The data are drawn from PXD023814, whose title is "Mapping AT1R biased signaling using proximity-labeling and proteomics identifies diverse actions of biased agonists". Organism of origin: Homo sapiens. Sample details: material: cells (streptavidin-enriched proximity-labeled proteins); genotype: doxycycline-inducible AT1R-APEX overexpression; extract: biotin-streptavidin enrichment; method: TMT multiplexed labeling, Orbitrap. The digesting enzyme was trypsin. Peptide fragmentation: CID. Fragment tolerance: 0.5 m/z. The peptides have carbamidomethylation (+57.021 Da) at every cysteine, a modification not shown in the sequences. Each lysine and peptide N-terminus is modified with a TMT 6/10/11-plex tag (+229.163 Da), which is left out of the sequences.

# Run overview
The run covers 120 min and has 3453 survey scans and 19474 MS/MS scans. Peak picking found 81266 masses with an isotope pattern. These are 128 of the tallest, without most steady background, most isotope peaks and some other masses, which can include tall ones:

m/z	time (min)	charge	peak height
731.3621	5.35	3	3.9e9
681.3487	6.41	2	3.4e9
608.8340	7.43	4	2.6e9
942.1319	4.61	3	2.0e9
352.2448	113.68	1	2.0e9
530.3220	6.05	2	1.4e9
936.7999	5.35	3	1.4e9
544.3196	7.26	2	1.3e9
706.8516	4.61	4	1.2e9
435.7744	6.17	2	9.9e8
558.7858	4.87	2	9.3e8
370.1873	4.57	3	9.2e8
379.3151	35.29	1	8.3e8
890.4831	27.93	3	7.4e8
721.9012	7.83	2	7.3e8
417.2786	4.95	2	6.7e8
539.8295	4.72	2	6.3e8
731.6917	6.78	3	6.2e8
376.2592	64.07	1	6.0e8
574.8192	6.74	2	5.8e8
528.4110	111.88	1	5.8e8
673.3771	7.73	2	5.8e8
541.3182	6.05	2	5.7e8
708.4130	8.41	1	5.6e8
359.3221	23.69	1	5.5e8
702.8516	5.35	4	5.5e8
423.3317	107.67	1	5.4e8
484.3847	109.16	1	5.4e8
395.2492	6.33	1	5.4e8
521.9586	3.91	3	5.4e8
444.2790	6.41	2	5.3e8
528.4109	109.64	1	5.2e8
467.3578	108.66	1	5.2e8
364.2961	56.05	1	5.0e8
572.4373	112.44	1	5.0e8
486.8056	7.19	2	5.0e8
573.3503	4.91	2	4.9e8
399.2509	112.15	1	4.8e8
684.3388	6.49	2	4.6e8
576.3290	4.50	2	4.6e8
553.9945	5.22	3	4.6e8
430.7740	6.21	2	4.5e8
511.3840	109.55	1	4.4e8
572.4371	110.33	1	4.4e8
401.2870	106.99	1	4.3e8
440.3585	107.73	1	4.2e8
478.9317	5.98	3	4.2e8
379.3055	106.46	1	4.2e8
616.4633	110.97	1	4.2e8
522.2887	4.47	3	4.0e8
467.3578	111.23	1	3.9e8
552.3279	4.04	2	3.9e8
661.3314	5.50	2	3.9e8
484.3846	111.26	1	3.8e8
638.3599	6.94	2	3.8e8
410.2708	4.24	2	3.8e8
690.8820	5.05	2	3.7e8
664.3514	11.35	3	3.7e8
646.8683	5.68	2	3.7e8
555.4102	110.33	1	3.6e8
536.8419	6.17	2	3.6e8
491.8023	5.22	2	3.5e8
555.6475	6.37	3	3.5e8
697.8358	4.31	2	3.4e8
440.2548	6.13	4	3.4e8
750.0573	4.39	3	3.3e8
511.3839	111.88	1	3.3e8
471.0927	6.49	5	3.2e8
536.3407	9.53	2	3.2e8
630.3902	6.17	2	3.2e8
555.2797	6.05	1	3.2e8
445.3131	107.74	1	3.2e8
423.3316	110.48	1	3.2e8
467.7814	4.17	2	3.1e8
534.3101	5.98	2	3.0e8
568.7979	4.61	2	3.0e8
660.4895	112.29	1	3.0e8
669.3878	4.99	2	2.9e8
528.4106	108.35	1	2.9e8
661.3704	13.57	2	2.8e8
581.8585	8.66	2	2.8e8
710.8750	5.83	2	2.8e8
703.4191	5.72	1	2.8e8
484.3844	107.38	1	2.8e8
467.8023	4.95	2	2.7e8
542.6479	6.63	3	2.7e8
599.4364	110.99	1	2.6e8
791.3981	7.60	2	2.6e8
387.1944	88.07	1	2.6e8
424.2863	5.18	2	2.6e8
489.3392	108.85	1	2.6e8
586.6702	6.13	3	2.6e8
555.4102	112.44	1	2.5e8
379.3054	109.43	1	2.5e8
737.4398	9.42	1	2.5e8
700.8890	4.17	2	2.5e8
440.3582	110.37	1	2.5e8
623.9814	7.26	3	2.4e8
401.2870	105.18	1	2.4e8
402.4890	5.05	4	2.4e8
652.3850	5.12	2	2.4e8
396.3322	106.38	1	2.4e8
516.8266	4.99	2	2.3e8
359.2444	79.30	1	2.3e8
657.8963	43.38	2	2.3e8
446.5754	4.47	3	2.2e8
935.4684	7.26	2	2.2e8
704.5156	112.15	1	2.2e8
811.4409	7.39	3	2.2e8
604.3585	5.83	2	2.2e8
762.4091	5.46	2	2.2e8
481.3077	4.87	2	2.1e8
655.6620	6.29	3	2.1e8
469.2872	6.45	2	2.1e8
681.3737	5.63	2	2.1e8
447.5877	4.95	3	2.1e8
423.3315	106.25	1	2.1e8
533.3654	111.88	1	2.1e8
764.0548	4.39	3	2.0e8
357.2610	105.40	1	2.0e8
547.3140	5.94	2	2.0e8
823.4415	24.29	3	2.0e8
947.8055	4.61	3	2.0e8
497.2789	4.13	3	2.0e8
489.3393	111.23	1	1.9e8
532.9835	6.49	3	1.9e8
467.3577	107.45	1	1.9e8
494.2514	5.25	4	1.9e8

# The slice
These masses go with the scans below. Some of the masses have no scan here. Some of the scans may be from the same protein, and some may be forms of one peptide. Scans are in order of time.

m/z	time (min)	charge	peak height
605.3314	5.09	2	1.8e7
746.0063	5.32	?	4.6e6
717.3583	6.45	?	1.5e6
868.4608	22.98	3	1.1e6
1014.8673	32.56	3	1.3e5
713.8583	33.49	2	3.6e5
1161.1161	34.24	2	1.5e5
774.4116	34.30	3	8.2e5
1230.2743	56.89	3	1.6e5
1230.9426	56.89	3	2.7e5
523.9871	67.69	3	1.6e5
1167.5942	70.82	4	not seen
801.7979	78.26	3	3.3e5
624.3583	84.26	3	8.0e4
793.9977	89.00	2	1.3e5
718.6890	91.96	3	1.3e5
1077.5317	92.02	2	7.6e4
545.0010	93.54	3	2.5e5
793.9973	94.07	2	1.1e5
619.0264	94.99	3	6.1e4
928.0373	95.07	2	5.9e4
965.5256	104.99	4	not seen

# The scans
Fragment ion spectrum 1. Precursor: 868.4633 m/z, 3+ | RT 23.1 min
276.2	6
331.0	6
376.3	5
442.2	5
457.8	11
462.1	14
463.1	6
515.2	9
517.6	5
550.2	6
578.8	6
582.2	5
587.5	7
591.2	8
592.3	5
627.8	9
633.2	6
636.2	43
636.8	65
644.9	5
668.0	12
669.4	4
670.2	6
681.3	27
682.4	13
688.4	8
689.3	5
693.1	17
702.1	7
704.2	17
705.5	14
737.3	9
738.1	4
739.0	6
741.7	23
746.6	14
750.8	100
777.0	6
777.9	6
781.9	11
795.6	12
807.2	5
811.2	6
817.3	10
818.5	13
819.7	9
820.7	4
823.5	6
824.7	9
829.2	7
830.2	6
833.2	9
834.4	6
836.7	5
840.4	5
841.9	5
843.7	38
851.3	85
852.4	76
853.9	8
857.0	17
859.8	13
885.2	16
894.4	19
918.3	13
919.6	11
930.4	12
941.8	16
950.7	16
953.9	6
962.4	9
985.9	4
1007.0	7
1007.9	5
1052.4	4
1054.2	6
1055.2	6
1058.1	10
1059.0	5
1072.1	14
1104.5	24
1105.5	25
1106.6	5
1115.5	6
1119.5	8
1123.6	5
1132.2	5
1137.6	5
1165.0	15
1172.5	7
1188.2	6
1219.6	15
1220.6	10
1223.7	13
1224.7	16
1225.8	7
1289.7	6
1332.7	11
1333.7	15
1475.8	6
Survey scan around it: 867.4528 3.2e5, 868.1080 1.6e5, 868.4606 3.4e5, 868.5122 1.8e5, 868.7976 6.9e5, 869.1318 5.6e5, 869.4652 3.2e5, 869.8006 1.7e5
Marked peaks:
- 276.2: y2
- 462.1: y4
- 591.2: y5
- 704.2: y6
- 817.3: y7
- 918.3: y8
- 1104.5: y9
- 1219.6: y10
- 1332.7: y11
- 331.0: b1
- 688.4: b2
- 457.8: b4²⁺
- 578.8: b6²⁺
- 636.8: b7²⁺
- 693.1: b8²⁺
- 750.8: b9²⁺
- 843.7: b10²⁺
- 894.4: b11²⁺
- 950.7: b12²⁺
- 1007.0: b13²⁺
- 1165.0: b16²⁺
- 463.1: y4 isotope
- 1220.6: y10 isotope
Rank 1: TKPENQDIDWTLLEGETR
Match confidence: 0.99

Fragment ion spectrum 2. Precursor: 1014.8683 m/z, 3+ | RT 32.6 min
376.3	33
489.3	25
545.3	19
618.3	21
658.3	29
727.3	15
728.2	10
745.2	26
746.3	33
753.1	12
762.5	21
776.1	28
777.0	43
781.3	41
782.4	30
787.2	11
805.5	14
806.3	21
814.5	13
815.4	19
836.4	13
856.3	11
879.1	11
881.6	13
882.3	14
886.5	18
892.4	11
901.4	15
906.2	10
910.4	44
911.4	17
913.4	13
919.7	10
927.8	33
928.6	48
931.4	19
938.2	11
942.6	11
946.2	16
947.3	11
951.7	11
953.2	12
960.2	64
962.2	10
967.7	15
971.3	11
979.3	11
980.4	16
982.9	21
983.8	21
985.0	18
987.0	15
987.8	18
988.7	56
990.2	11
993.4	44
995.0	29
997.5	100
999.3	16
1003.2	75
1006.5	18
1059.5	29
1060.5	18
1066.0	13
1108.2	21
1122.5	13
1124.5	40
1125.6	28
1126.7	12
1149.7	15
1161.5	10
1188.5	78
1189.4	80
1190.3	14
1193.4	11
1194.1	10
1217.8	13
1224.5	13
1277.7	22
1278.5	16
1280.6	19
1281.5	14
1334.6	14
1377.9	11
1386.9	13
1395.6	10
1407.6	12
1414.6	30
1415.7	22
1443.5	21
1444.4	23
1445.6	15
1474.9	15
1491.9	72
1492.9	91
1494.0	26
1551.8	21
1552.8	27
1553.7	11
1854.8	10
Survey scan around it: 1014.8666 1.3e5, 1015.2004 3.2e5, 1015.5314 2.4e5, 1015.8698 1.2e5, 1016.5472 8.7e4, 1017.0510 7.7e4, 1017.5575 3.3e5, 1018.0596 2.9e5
Marked peaks:
- 376.3: y1
- 489.3: y2
- 618.3: y3
- 781.3: y4
- 910.4: y5
- 1124.5: y7
- 1280.6: y9
- 1491.9: y11
- 746.3: y11²⁺
- 1854.8: y14
- 927.8: y14²⁺
- 1149.7: y17²⁺
- 545.3: b3
- 658.3: b4
- 745.2: b5
- 931.4: b6
- 1059.5: b7
- 1188.5: b8
- 1414.6: b10
- 1551.8: b11
- 882.3: b13²⁺
- 960.2: b15²⁺
- 1277.7: b20²⁺
- 1334.6: b21²⁺
- 892.4: y5-H2O
- 993.4: y6-H2O
- 727.3: b5-H2O
- 913.4: b6-H2O
- 901.4: b14-H2O²⁺
- 1122.5: b18-H2O²⁺
- 911.4: y5 isotope
- 1060.5: b7 isotope
- 1125.6: y7 isotope
- 1281.5: y9 isotope
- 1415.7: b10 isotope
Rank 1: SVELSWQEPEHPNGVITEYEIK
Match confidence: 0.99

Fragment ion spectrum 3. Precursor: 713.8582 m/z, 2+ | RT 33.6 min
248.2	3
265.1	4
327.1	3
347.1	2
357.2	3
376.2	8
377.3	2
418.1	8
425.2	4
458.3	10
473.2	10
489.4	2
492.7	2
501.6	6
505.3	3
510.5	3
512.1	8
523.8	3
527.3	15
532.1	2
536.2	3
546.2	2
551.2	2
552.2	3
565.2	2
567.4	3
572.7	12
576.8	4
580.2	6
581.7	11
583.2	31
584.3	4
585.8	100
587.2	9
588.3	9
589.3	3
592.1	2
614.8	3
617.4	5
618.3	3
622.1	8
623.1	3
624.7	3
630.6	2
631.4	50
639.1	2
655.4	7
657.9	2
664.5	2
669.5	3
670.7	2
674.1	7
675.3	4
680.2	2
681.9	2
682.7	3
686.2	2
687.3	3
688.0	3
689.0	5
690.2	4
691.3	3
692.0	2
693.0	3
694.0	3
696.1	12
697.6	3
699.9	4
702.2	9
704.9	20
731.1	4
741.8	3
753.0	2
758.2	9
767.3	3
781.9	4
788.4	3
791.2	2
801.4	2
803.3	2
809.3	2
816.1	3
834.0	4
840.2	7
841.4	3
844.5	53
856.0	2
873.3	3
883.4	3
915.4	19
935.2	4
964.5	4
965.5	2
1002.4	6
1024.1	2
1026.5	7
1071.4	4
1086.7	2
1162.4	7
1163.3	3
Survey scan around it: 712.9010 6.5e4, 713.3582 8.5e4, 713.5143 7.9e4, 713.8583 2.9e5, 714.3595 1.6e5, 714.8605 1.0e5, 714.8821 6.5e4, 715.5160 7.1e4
Marked peaks:
- 265.1: y2
- 425.2: y3
- 512.1: y4
- 583.2: y5
- 696.1: y6
- 840.2: y8
- 587.2: b3
- 844.5: b6
- 915.4: b7
- 1002.4: b8
- 1162.4: b9
- 565.2: y5-H2O
- 704.9: p-H2O²⁺
- 584.3: y5 isotope
- 841.4: y8 isotope
- 1163.3: b9 isotope
Rank 1: EDISGIASCVF
Match confidence: 0.99

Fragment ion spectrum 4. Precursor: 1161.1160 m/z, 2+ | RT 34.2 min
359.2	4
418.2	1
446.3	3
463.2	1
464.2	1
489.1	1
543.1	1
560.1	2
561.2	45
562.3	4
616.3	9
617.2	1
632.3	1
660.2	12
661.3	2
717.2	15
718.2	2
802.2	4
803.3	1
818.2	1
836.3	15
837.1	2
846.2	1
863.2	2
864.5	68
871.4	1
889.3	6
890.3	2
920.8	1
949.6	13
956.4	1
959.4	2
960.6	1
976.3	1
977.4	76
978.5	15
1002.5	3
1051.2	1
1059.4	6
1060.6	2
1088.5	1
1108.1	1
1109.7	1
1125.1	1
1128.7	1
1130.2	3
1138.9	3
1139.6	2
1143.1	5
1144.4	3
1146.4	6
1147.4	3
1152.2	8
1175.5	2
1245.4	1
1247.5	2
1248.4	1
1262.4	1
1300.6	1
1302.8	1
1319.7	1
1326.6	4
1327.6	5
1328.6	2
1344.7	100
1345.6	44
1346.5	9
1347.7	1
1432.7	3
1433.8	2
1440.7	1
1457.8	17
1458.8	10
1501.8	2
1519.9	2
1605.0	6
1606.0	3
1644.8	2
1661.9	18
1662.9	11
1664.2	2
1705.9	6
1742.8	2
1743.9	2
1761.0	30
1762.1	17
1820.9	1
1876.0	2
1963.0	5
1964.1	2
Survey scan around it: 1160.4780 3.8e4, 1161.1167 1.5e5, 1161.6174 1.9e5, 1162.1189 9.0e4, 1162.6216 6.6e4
Marked peaks:
- 616.3: y5
- 802.2: y7
- 889.3: y8
- 1002.5: y9
- 1059.4: y10
- 1146.4: y11
- 1247.5: y12
- 1344.7: y13
- 1457.8: y14
- 1605.0: y15
- 1661.9: y16
- 1761.0: y17
- 1876.0: y18
- 1963.0: y19
- 359.2: b1
- 446.3: b2
- 561.2: b3
- 660.2: b4
- 717.2: b5
- 864.5: b6
- 977.4: b7
- 1432.7: b12
- 1519.9: b13
- 1705.9: b15
- 1326.6: y13-H2O
- 1327.6: y13-NH3
- 959.4: b7-H2O
- 836.3: a6
- 949.6: a7
- 1152.2: p-H2O²⁺
- 562.3: b3 isotope
- 617.2: y5 isotope
- 661.3: b4 isotope
- 718.2: b5 isotope
- 803.3: y7 isotope
- 890.3: y8 isotope
- 960.6: b7-H2O isotope
- 978.5: b7 isotope
- 1060.6: y10 isotope
- 1147.4: y11 isotope
- 1248.4: y12 isotope
- 1328.6: y13-NH3 isotope
- 1345.6: y13 isotope
- 1433.8: b12 isotope
- 1458.8: y14 isotope
- 1606.0: y15 isotope
- 1662.9: y16 isotope
- 1762.1: y17 isotope
- 1964.1: y19 isotope
Rank 1: ESDVGFIPTSGLSGENLITR
Match confidence: 0.99

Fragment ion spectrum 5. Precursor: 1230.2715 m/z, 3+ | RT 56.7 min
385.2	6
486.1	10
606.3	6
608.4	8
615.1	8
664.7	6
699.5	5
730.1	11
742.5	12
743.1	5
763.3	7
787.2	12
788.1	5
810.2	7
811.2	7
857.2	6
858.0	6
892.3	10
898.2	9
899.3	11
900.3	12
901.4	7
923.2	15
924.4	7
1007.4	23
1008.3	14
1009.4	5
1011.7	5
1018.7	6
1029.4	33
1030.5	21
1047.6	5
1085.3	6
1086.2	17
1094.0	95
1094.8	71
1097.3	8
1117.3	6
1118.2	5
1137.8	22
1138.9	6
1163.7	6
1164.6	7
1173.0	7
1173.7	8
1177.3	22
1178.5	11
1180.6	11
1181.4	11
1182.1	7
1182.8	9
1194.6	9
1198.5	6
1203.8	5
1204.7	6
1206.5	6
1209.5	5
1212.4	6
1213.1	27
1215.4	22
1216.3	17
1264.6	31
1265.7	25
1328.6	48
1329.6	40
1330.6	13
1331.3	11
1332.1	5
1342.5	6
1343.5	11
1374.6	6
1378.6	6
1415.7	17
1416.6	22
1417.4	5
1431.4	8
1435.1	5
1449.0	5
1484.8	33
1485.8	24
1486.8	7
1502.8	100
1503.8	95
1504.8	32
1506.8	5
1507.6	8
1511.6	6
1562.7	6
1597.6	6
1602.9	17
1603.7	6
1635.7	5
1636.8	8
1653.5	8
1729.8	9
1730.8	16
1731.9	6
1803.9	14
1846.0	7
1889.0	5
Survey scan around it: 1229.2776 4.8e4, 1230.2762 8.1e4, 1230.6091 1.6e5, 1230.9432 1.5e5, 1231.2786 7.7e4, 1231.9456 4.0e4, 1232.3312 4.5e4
Marked peaks:
- 385.2: y3
- 486.1: y4
- 763.3: y6
- 892.3: y7
- 1007.4: y8
- 1177.3: y10
- 1264.6: y11
- 1506.8: y13
- 1635.7: y14
- 1094.0: y19²⁺
- 1137.8: y20²⁺
- 787.2: b5
- 900.3: b6
- 1029.4: b7
- 1215.4: b8
- 608.4: b8²⁺
- 1328.6: b9
- 1415.7: b10
- 1502.8: b11
- 1213.1: b19²⁺
- 1198.5: b8-NH3
- 1484.8: b11-H2O
- 1511.6: b25-H2O²⁺
- 788.1: b5 isotope
- 901.4: b6 isotope
- 1008.3: y8 isotope
- 1030.5: b7 isotope
- 1178.5: y10 isotope
- 1216.3: b8 isotope
- 1265.7: y11 isotope
- 1329.6: b9 isotope
- 1485.8: b11-H2O isotope
- 1503.8: b11 isotope
Rank 1: AQQTELEWISSPPNGWEEISGLDENYTPIR
Match confidence: 0.99

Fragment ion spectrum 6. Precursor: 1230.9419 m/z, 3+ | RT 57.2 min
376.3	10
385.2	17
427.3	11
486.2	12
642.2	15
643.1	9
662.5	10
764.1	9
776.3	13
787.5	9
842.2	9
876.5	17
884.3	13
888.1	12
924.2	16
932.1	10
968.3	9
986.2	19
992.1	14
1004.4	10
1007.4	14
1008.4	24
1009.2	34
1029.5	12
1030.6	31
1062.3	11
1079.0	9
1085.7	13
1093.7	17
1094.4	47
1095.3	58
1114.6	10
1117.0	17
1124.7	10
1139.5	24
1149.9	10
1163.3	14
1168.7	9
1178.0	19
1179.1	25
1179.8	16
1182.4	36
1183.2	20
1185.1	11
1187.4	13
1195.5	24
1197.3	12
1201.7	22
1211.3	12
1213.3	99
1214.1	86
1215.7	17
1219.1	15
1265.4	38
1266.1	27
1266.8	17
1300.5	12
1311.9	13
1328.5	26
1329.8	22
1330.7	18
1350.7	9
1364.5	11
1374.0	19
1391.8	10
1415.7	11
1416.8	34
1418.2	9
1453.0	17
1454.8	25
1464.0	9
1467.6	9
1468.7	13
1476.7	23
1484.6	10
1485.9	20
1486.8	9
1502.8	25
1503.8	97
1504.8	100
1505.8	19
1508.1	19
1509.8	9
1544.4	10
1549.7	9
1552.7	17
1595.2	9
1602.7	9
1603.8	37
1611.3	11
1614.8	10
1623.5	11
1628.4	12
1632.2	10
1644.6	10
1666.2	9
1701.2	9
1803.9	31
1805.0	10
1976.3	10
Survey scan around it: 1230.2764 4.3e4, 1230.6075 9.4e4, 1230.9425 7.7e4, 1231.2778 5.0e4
Marked peaks:
- 385.2: y3
- 486.2: y4
- 1007.4: y8
- 1094.4: y19²⁺
- 787.5: b5
- 1029.5: b7
- 1215.7: b8
- 1328.5: b9
- 1415.7: b10
- 1502.8: b11
- 1213.3: b19²⁺
- 1464.0: b24²⁺
- 1701.2: b28²⁺
- 1454.8: b24-H2O²⁺
Rank 1: AQQTELEWISSPPNGWEEISGLDENYTPIR with an M+2 precursor
Match confidence: 0.45
Also possible: AQQTELEWISSPPNGWEEISGLDEN(deam)YTPIR with an M+1 precursor (confidence 0.40); AQQTELEWISSPPN(deam)GWEEISGLDENYTPIR with an M+1 precursor (confidence 0.10)
The extra dalton could be deamidation or an isotope peak.

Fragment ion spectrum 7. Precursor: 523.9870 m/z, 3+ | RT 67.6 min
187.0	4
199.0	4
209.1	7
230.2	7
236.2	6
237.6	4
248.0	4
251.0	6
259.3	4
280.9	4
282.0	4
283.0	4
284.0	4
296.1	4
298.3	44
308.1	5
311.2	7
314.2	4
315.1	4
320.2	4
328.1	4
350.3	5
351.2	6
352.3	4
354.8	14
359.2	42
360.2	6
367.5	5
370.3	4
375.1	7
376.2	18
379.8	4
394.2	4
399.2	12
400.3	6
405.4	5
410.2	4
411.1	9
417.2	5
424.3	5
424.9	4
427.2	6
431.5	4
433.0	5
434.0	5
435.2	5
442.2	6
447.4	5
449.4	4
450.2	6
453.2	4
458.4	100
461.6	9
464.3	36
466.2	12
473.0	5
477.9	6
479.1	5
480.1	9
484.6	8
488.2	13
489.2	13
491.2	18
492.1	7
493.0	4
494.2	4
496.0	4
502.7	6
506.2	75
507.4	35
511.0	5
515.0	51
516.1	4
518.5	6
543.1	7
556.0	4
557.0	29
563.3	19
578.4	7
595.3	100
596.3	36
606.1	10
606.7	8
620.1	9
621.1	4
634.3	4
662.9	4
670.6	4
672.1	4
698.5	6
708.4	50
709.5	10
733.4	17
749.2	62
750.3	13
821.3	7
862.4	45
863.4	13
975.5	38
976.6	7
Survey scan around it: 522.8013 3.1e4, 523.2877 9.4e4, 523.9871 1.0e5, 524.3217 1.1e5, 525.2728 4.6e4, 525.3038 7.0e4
Marked peaks:
- 359.2: y3
- 458.4: y4
- 595.3: y5
- 298.3: y5²⁺
- 708.4: y6
- 354.8: y6²⁺
- 411.1: y7²⁺
- 563.3: b3
- 862.4: b5
- 975.5: b6
- 488.2: b6²⁺
- 557.0: b7²⁺
- 606.1: b8²⁺
- 360.2: y3 isotope
- 596.3: y5 isotope
- 709.5: y6 isotope
- 863.4: b5 isotope
- 976.6: b6 isotope
Rank 1: GLYWLLHVIAR
Match confidence: 0.99

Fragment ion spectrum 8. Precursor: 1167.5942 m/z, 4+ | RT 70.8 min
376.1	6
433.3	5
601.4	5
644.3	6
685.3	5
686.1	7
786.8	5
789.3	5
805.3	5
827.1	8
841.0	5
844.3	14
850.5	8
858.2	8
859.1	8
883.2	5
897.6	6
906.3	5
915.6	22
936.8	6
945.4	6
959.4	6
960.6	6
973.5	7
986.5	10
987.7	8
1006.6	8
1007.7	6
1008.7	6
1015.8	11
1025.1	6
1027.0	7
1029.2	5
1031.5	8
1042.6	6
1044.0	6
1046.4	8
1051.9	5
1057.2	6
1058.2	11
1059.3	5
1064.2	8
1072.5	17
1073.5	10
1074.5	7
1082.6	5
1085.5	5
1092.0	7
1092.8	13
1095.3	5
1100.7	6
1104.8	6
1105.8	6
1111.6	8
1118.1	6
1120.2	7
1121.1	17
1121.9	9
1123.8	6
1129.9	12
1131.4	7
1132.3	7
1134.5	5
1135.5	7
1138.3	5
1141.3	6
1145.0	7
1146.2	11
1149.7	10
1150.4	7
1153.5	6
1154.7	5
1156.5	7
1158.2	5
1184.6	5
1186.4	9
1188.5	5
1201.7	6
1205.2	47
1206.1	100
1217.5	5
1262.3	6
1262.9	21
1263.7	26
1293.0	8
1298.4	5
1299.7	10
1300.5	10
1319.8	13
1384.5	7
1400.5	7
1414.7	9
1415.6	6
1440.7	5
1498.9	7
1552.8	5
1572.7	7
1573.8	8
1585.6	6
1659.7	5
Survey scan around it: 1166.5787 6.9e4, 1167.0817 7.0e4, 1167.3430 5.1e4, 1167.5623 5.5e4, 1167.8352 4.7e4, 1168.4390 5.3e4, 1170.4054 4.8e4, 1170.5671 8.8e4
Marked peaks:
- 433.3: y2
- 805.3: y5
- 1031.5: y7
- 1498.9: y12
- 1205.2: y20²⁺
- 1262.9: y21²⁺
- 601.4: b3
- 986.5: b6
- 1186.4: b8
- 1299.7: b9
- 1414.7: b10
- 1572.7: b12
- 1659.7: b13
- 859.1: b14²⁺
- 915.6: b15²⁺
- 1015.8: b17²⁺
- 1129.9: b19²⁺
- 1415.6: b10 isotope
Rank 1: QNEQEQAELDGTSGLAELDPEPTNPFQPIASVIIENEGK with an M+1 precursor
Match confidence: 0.85

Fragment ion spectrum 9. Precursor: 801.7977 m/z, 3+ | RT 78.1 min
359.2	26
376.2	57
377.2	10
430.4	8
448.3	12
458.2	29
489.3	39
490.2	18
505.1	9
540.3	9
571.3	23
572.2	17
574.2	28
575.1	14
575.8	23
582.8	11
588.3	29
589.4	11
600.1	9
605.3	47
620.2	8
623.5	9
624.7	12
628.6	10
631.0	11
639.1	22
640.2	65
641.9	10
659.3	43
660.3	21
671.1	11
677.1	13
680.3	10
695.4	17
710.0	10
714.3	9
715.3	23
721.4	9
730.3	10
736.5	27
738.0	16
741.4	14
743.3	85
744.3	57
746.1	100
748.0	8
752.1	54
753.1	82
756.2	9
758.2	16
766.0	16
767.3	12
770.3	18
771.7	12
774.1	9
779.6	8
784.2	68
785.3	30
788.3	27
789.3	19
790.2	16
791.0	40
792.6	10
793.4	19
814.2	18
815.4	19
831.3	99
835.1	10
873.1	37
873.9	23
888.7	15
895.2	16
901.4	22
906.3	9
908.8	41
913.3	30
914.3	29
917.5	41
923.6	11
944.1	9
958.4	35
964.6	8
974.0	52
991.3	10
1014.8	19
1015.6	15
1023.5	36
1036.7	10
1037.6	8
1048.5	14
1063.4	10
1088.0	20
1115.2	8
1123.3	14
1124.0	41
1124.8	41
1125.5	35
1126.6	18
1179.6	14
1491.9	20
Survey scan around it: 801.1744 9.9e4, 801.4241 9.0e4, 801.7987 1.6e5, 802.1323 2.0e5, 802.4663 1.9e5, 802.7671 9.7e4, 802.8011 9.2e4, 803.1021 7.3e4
Marked peaks: no ion series assigned
Rank 1: unidentified

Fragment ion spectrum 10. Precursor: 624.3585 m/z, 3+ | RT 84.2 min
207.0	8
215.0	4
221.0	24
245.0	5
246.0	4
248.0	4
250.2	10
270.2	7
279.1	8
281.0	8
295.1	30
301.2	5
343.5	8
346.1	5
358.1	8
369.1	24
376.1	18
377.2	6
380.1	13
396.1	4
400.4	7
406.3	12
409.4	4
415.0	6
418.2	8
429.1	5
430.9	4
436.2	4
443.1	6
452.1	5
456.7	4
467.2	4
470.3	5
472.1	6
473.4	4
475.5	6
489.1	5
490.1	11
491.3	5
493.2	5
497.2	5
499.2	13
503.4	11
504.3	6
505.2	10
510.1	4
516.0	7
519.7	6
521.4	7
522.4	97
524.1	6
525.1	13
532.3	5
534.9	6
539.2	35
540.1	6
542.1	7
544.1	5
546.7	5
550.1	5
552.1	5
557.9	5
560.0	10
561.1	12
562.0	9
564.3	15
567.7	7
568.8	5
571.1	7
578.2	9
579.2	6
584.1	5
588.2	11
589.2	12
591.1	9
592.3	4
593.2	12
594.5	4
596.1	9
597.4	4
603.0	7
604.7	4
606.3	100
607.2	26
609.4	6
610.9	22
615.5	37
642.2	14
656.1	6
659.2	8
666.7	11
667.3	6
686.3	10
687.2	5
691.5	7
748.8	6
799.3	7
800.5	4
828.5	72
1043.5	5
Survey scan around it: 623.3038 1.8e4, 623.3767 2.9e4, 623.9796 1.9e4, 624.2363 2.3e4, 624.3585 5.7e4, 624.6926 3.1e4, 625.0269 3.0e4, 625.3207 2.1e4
Marked peaks:
- 539.2: y5
- 686.3: y6
- 1043.5: y9
- 522.4: y9²⁺
- 615.5: y10²⁺
- 642.2: b3
- 828.5: b4
- 593.2: b7²⁺
- 666.7: b8²⁺
- 540.1: y5 isotope
- 687.2: y6 isotope
Rank 1: WLLWPM(ox)LFPVAPR
Match confidence: 0.99

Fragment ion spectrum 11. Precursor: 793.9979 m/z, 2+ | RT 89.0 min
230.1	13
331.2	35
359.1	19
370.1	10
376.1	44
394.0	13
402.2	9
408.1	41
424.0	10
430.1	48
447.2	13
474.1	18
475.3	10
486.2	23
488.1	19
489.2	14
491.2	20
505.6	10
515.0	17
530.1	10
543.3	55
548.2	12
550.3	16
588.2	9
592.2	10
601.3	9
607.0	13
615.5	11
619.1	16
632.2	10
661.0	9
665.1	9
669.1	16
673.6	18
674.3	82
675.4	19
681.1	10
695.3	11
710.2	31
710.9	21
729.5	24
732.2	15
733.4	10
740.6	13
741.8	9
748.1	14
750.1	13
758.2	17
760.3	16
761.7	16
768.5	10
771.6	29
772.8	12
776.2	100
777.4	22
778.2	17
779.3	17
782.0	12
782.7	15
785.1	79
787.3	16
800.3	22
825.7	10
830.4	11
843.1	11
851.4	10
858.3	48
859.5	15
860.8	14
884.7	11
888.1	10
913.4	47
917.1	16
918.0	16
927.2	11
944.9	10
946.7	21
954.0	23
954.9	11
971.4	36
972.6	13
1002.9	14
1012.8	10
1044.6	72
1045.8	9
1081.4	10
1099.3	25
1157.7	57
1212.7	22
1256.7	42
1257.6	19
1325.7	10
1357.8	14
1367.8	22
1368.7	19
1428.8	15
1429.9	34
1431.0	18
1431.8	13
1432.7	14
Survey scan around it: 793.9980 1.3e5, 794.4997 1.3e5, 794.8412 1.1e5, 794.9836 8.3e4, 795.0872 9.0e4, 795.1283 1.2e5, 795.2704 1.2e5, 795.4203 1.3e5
Marked peaks:
- 488.1: y4
- 729.5: y6
- 800.3: y7
- 913.4: y8
- 1044.6: y9
- 1157.7: y10
- 1256.7: y11
- 331.2: b1
- 430.1: b2
- 543.3: b3
- 674.3: b4
- 787.3: b5
- 858.3: b6
- 971.4: b7
- 1212.7: b9
- 1325.7: b10
- 402.2: a2
- 785.1: p-H2O²⁺
- 675.4: b4 isotope
- 972.6: b7 isotope
- 1045.8: y9 isotope
- 1257.6: y11 isotope
Rank 1: TVLMIAIQLLSR
Match confidence: 0.85
Also possible: TVLMIAIQLISR (confidence 0.10)
Mass alone cannot separate the I and L versions.

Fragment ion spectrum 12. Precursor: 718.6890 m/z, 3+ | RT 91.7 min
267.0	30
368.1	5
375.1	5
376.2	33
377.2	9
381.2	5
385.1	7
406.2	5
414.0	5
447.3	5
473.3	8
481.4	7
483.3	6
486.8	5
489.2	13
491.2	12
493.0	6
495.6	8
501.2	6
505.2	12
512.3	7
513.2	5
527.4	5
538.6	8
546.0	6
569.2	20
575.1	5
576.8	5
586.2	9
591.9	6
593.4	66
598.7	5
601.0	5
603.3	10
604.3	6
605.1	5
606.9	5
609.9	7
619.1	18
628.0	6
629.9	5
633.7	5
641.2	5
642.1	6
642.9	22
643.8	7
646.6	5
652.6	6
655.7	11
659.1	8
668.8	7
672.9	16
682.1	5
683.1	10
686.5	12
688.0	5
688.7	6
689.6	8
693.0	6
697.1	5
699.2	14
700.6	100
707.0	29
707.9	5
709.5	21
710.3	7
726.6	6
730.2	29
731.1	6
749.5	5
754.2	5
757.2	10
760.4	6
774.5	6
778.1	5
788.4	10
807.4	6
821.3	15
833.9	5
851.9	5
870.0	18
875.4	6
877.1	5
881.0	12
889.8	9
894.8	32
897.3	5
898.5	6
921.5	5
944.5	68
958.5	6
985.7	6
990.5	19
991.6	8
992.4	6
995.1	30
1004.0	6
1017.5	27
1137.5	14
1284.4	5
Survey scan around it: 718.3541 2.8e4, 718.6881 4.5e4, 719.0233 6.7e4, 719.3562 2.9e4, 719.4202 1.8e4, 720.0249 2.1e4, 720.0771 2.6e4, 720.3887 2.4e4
Marked peaks:
- 267.0: y2
- 757.2: y6
- 1017.5: y8
- 730.2: b4
- 990.5: b6
- 1137.5: b7
- 569.2: b7²⁺
- 642.9: b8²⁺
- 699.2: b9²⁺
- 821.3: b11²⁺
- 894.8: b12²⁺
- 944.5: b13²⁺
- 995.1: b14²⁺
- 731.1: b4 isotope
- 991.6: b6 isotope
Rank 1: EIEEPYFFLDEFVTF
Match confidence: 0.90

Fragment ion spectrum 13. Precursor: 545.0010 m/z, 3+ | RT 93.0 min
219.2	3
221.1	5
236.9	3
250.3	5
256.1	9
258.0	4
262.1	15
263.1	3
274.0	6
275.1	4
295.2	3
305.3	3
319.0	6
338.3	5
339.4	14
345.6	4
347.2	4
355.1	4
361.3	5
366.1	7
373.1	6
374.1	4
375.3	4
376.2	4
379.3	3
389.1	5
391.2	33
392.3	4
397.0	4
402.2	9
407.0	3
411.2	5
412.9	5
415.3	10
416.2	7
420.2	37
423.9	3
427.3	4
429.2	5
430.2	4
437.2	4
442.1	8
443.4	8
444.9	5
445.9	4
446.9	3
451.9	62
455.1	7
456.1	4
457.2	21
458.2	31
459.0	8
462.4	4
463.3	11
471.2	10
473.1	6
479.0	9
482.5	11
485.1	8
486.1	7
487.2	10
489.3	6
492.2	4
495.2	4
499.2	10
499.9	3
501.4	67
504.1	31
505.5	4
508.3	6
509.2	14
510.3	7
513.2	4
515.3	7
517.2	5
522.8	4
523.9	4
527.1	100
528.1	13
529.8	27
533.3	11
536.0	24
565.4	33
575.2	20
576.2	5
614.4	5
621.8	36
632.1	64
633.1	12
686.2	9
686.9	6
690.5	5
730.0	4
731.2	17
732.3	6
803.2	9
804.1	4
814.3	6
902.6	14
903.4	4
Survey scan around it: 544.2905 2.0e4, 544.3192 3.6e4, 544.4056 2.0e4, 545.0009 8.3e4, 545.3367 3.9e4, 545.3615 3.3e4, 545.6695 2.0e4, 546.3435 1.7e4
Marked peaks:
- 262.1: y2
- 391.2: y3
- 504.1: y4
- 575.2: y5
- 632.1: y6
- 731.2: y7
- 690.5: b4
- 902.6: b6
- 451.9: b6²⁺
- 501.4: b7²⁺
- 529.8: b8²⁺
- 565.4: b9²⁺
- 621.8: b10²⁺
- 686.2: b11²⁺
- 487.2: y4-NH3
- 463.3: y9-H2O²⁺
- 392.3: y3 isotope
- 576.2: y5 isotope
- 633.1: y6 isotope
- 732.3: y7 isotope
- 903.4: b6 isotope
Rank 1: YLIALVVGALESR
Match confidence: 0.99

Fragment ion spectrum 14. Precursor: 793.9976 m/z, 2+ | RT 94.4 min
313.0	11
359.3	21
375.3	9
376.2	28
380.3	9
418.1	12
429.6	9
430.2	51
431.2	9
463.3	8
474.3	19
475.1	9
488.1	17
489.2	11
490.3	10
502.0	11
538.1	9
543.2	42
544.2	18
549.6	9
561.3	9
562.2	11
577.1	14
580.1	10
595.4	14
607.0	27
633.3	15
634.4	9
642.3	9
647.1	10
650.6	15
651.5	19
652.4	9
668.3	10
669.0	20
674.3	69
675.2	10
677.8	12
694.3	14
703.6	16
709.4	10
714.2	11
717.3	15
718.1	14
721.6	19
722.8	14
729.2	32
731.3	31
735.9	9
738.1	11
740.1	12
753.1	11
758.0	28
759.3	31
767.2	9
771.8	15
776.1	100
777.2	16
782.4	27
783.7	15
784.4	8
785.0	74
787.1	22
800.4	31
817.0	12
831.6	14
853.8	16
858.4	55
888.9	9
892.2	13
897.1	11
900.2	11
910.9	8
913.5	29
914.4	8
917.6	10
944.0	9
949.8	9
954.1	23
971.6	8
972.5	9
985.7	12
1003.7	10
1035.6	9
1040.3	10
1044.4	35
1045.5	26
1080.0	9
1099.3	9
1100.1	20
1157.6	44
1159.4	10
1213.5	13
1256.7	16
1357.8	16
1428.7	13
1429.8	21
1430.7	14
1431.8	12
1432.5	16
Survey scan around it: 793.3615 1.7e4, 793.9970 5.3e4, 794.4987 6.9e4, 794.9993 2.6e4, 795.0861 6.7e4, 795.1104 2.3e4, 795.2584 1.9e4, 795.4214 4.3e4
The same precursor as scan 11, but 5 min later. The peaks in common include scan 11's b7, y4, y6, y7, y8, y9, y10 and y11.
Marked peaks:
- 488.1: y4
- 729.2: y6
- 800.4: y7
- 913.5: y8
- 1044.4: y9
- 1157.6: y10
- 1256.7: y11
- 430.2: b2
- 543.2: b3
- 674.3: b4
- 858.4: b6
- 971.6: b7
- 785.0: p-H2O²⁺
- 431.2: b2 isotope
- 544.2: b3 isotope
- 675.2: b4 isotope
- 914.4: y8 isotope
- 1045.5: y9 isotope
Rank 1: TVLMIAIQLLSR
Match confidence: 0.85
Also possible: TVLMIAIQLISR (confidence 0.10)
Mass alone cannot separate the I and L versions.

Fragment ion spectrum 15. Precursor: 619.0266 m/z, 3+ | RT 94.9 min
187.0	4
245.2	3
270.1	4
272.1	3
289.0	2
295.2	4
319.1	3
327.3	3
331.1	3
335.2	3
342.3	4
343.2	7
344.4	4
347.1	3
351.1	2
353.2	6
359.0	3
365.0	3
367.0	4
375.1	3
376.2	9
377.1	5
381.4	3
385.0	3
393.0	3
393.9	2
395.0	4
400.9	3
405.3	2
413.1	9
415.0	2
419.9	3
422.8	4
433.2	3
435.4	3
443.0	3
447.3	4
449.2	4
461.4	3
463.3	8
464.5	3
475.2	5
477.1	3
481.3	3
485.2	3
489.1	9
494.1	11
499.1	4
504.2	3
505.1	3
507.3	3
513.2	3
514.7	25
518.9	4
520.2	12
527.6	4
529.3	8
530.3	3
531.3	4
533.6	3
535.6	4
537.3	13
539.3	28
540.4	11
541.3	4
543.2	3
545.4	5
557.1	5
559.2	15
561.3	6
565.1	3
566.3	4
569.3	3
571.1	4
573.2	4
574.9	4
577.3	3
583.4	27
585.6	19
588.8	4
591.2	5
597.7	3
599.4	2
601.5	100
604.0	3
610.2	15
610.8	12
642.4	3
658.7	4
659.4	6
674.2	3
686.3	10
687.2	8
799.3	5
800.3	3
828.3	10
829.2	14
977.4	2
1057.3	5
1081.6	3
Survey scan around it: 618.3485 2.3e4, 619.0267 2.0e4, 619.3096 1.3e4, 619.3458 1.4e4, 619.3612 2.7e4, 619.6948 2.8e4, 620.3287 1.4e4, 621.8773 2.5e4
Relative to scan 10, this peptide measures about 16.00 Da lighter. Shared peaks include scan 10's b3, b4, y5 and y6. Moved by the same mass, divided by the ion's charge: that scan's b7²⁺ to 585.6, y9²⁺ to 514.7.
Marked peaks:
- 272.1: y2
- 343.2: y3
- 539.3: y5
- 686.3: y6
- 514.7: y9²⁺
- 529.3: b2
- 642.4: b3
- 828.3: b4
- 463.3: b5²⁺
- 585.6: b7²⁺
- 520.2: b6-H2O²⁺ or b6-NH3²⁺
- 530.3: b2 isotope
- 540.4: y5 isotope
Rank 1: WLLWPMLFPVAPR
Match confidence: 0.90

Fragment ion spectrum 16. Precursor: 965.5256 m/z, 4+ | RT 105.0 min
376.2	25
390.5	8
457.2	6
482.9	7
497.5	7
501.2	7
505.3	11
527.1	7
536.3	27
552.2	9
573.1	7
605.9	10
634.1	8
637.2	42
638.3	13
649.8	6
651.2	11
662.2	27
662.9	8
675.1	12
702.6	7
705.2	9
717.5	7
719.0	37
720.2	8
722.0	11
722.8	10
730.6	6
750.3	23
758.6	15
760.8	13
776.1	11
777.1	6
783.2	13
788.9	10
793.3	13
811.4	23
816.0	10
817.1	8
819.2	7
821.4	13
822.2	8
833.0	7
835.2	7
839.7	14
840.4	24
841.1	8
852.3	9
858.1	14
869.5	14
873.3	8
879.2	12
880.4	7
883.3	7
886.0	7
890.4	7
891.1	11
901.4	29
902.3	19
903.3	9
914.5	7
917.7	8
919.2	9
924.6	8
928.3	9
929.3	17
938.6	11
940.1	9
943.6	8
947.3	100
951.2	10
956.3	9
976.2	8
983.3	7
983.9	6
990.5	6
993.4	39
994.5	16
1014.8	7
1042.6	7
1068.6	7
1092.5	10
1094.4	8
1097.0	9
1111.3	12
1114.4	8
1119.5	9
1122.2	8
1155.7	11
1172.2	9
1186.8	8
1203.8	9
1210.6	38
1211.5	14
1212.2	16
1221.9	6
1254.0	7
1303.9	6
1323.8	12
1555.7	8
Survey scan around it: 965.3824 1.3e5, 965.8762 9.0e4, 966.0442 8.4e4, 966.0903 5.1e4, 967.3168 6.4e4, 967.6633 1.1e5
Marked peaks:
- 376.2: y1
- 536.3: y2
- 637.2: y3
- 750.3: y4
- 821.4: y5
- 993.4: y7
- 1092.5: y8
- 811.4: y13²⁺
- 940.1: y16²⁺
- 983.9: y17²⁺
- 901.4: b7
- 1210.6: b10
- 1323.8: b11
- 719.0: b12²⁺
- 947.3: b16²⁺
- 990.5: b17²⁺
- 1119.5: b20²⁺
- 883.3: b7-H2O
- 638.3: y3 isotope
- 822.2: y5 isotope
- 902.3: b7 isotope
- 994.5: y7 isotope
Rank 1: ETGIGDVPLVILLDDLSEAGSISELVN(deam)GALTCK with an M+1 precursor
Match confidence: 0.90

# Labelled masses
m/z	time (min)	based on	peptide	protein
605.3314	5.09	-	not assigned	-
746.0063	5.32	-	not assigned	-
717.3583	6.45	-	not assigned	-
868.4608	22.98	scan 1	TKPENQDIDWTLLEGETR	PLS3
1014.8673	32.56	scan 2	SVELSWQEPEHPNGVITEYEIK	EPHA7
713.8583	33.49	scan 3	EDISGIASCVF	LLGL1
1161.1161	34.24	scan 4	ESDVGFIPTSGLSGENLITR	HBS1L
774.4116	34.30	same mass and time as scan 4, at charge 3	ESDVGFIPTSGLSGENLITR	HBS1L
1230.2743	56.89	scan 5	AQQTELEWISSPPNGWEEISGLDENYTPIR	EPHA7
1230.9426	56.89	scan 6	AQQTELEWISSPPNGWEEISGLDENYTPIR with an M+2 precursor (uncertain)	EPHA7
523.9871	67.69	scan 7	GLYWLLHVIAR	ARL13B
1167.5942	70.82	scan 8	QNEQEQAELDGTSGLAELDPEPTNPFQPIASVIIENEGK with an M+1 precursor	ARL13B
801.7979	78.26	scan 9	not assigned	-
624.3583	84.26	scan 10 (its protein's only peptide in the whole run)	WLLWPM(ox)LFPVAPR	MOV10 (rests on one peptide)
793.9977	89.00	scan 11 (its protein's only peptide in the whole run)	TVLMIAIQLLSR	CSNK1G1 (or a close relative) (rests on one peptide)
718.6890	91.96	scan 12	EIEEPYFFLDEFVTF	PLCG1
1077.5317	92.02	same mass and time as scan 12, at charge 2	EIEEPYFFLDEFVTF	PLCG1
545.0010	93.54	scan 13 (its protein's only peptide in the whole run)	YLIALVVGALESR	LTA4H (rests on one peptide)
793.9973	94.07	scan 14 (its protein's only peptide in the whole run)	TVLMIAIQLLSR	CSNK1G1 (or a close relative) (rests on one peptide)
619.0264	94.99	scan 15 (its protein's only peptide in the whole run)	WLLWPMLFPVAPR	MOV10 (rests on one peptide)
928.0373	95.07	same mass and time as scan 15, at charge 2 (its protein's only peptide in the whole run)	WLLWPMLFPVAPR	MOV10 (rests on one peptide)
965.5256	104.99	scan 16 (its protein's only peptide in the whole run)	ETGIGDVPLVILLDDLSEAGSISELVN(deam)GALTCK with an M+1 precursor	NAV1 (rests on one peptide)

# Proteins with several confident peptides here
- Scans 2, 5 and 6: 2 peptides of Ephrin type-A receptor 7 (EPHA7, Q15375). These scans cover residues 40-69 and 458-479 of its 998 residues.
- Scans 7 and 8: 2 peptides of ADP-ribosylation factor-like protein 13B (ARL13B, Q3SXY8). These scans cover residues 182-192 and 232-270 of its 428 residues.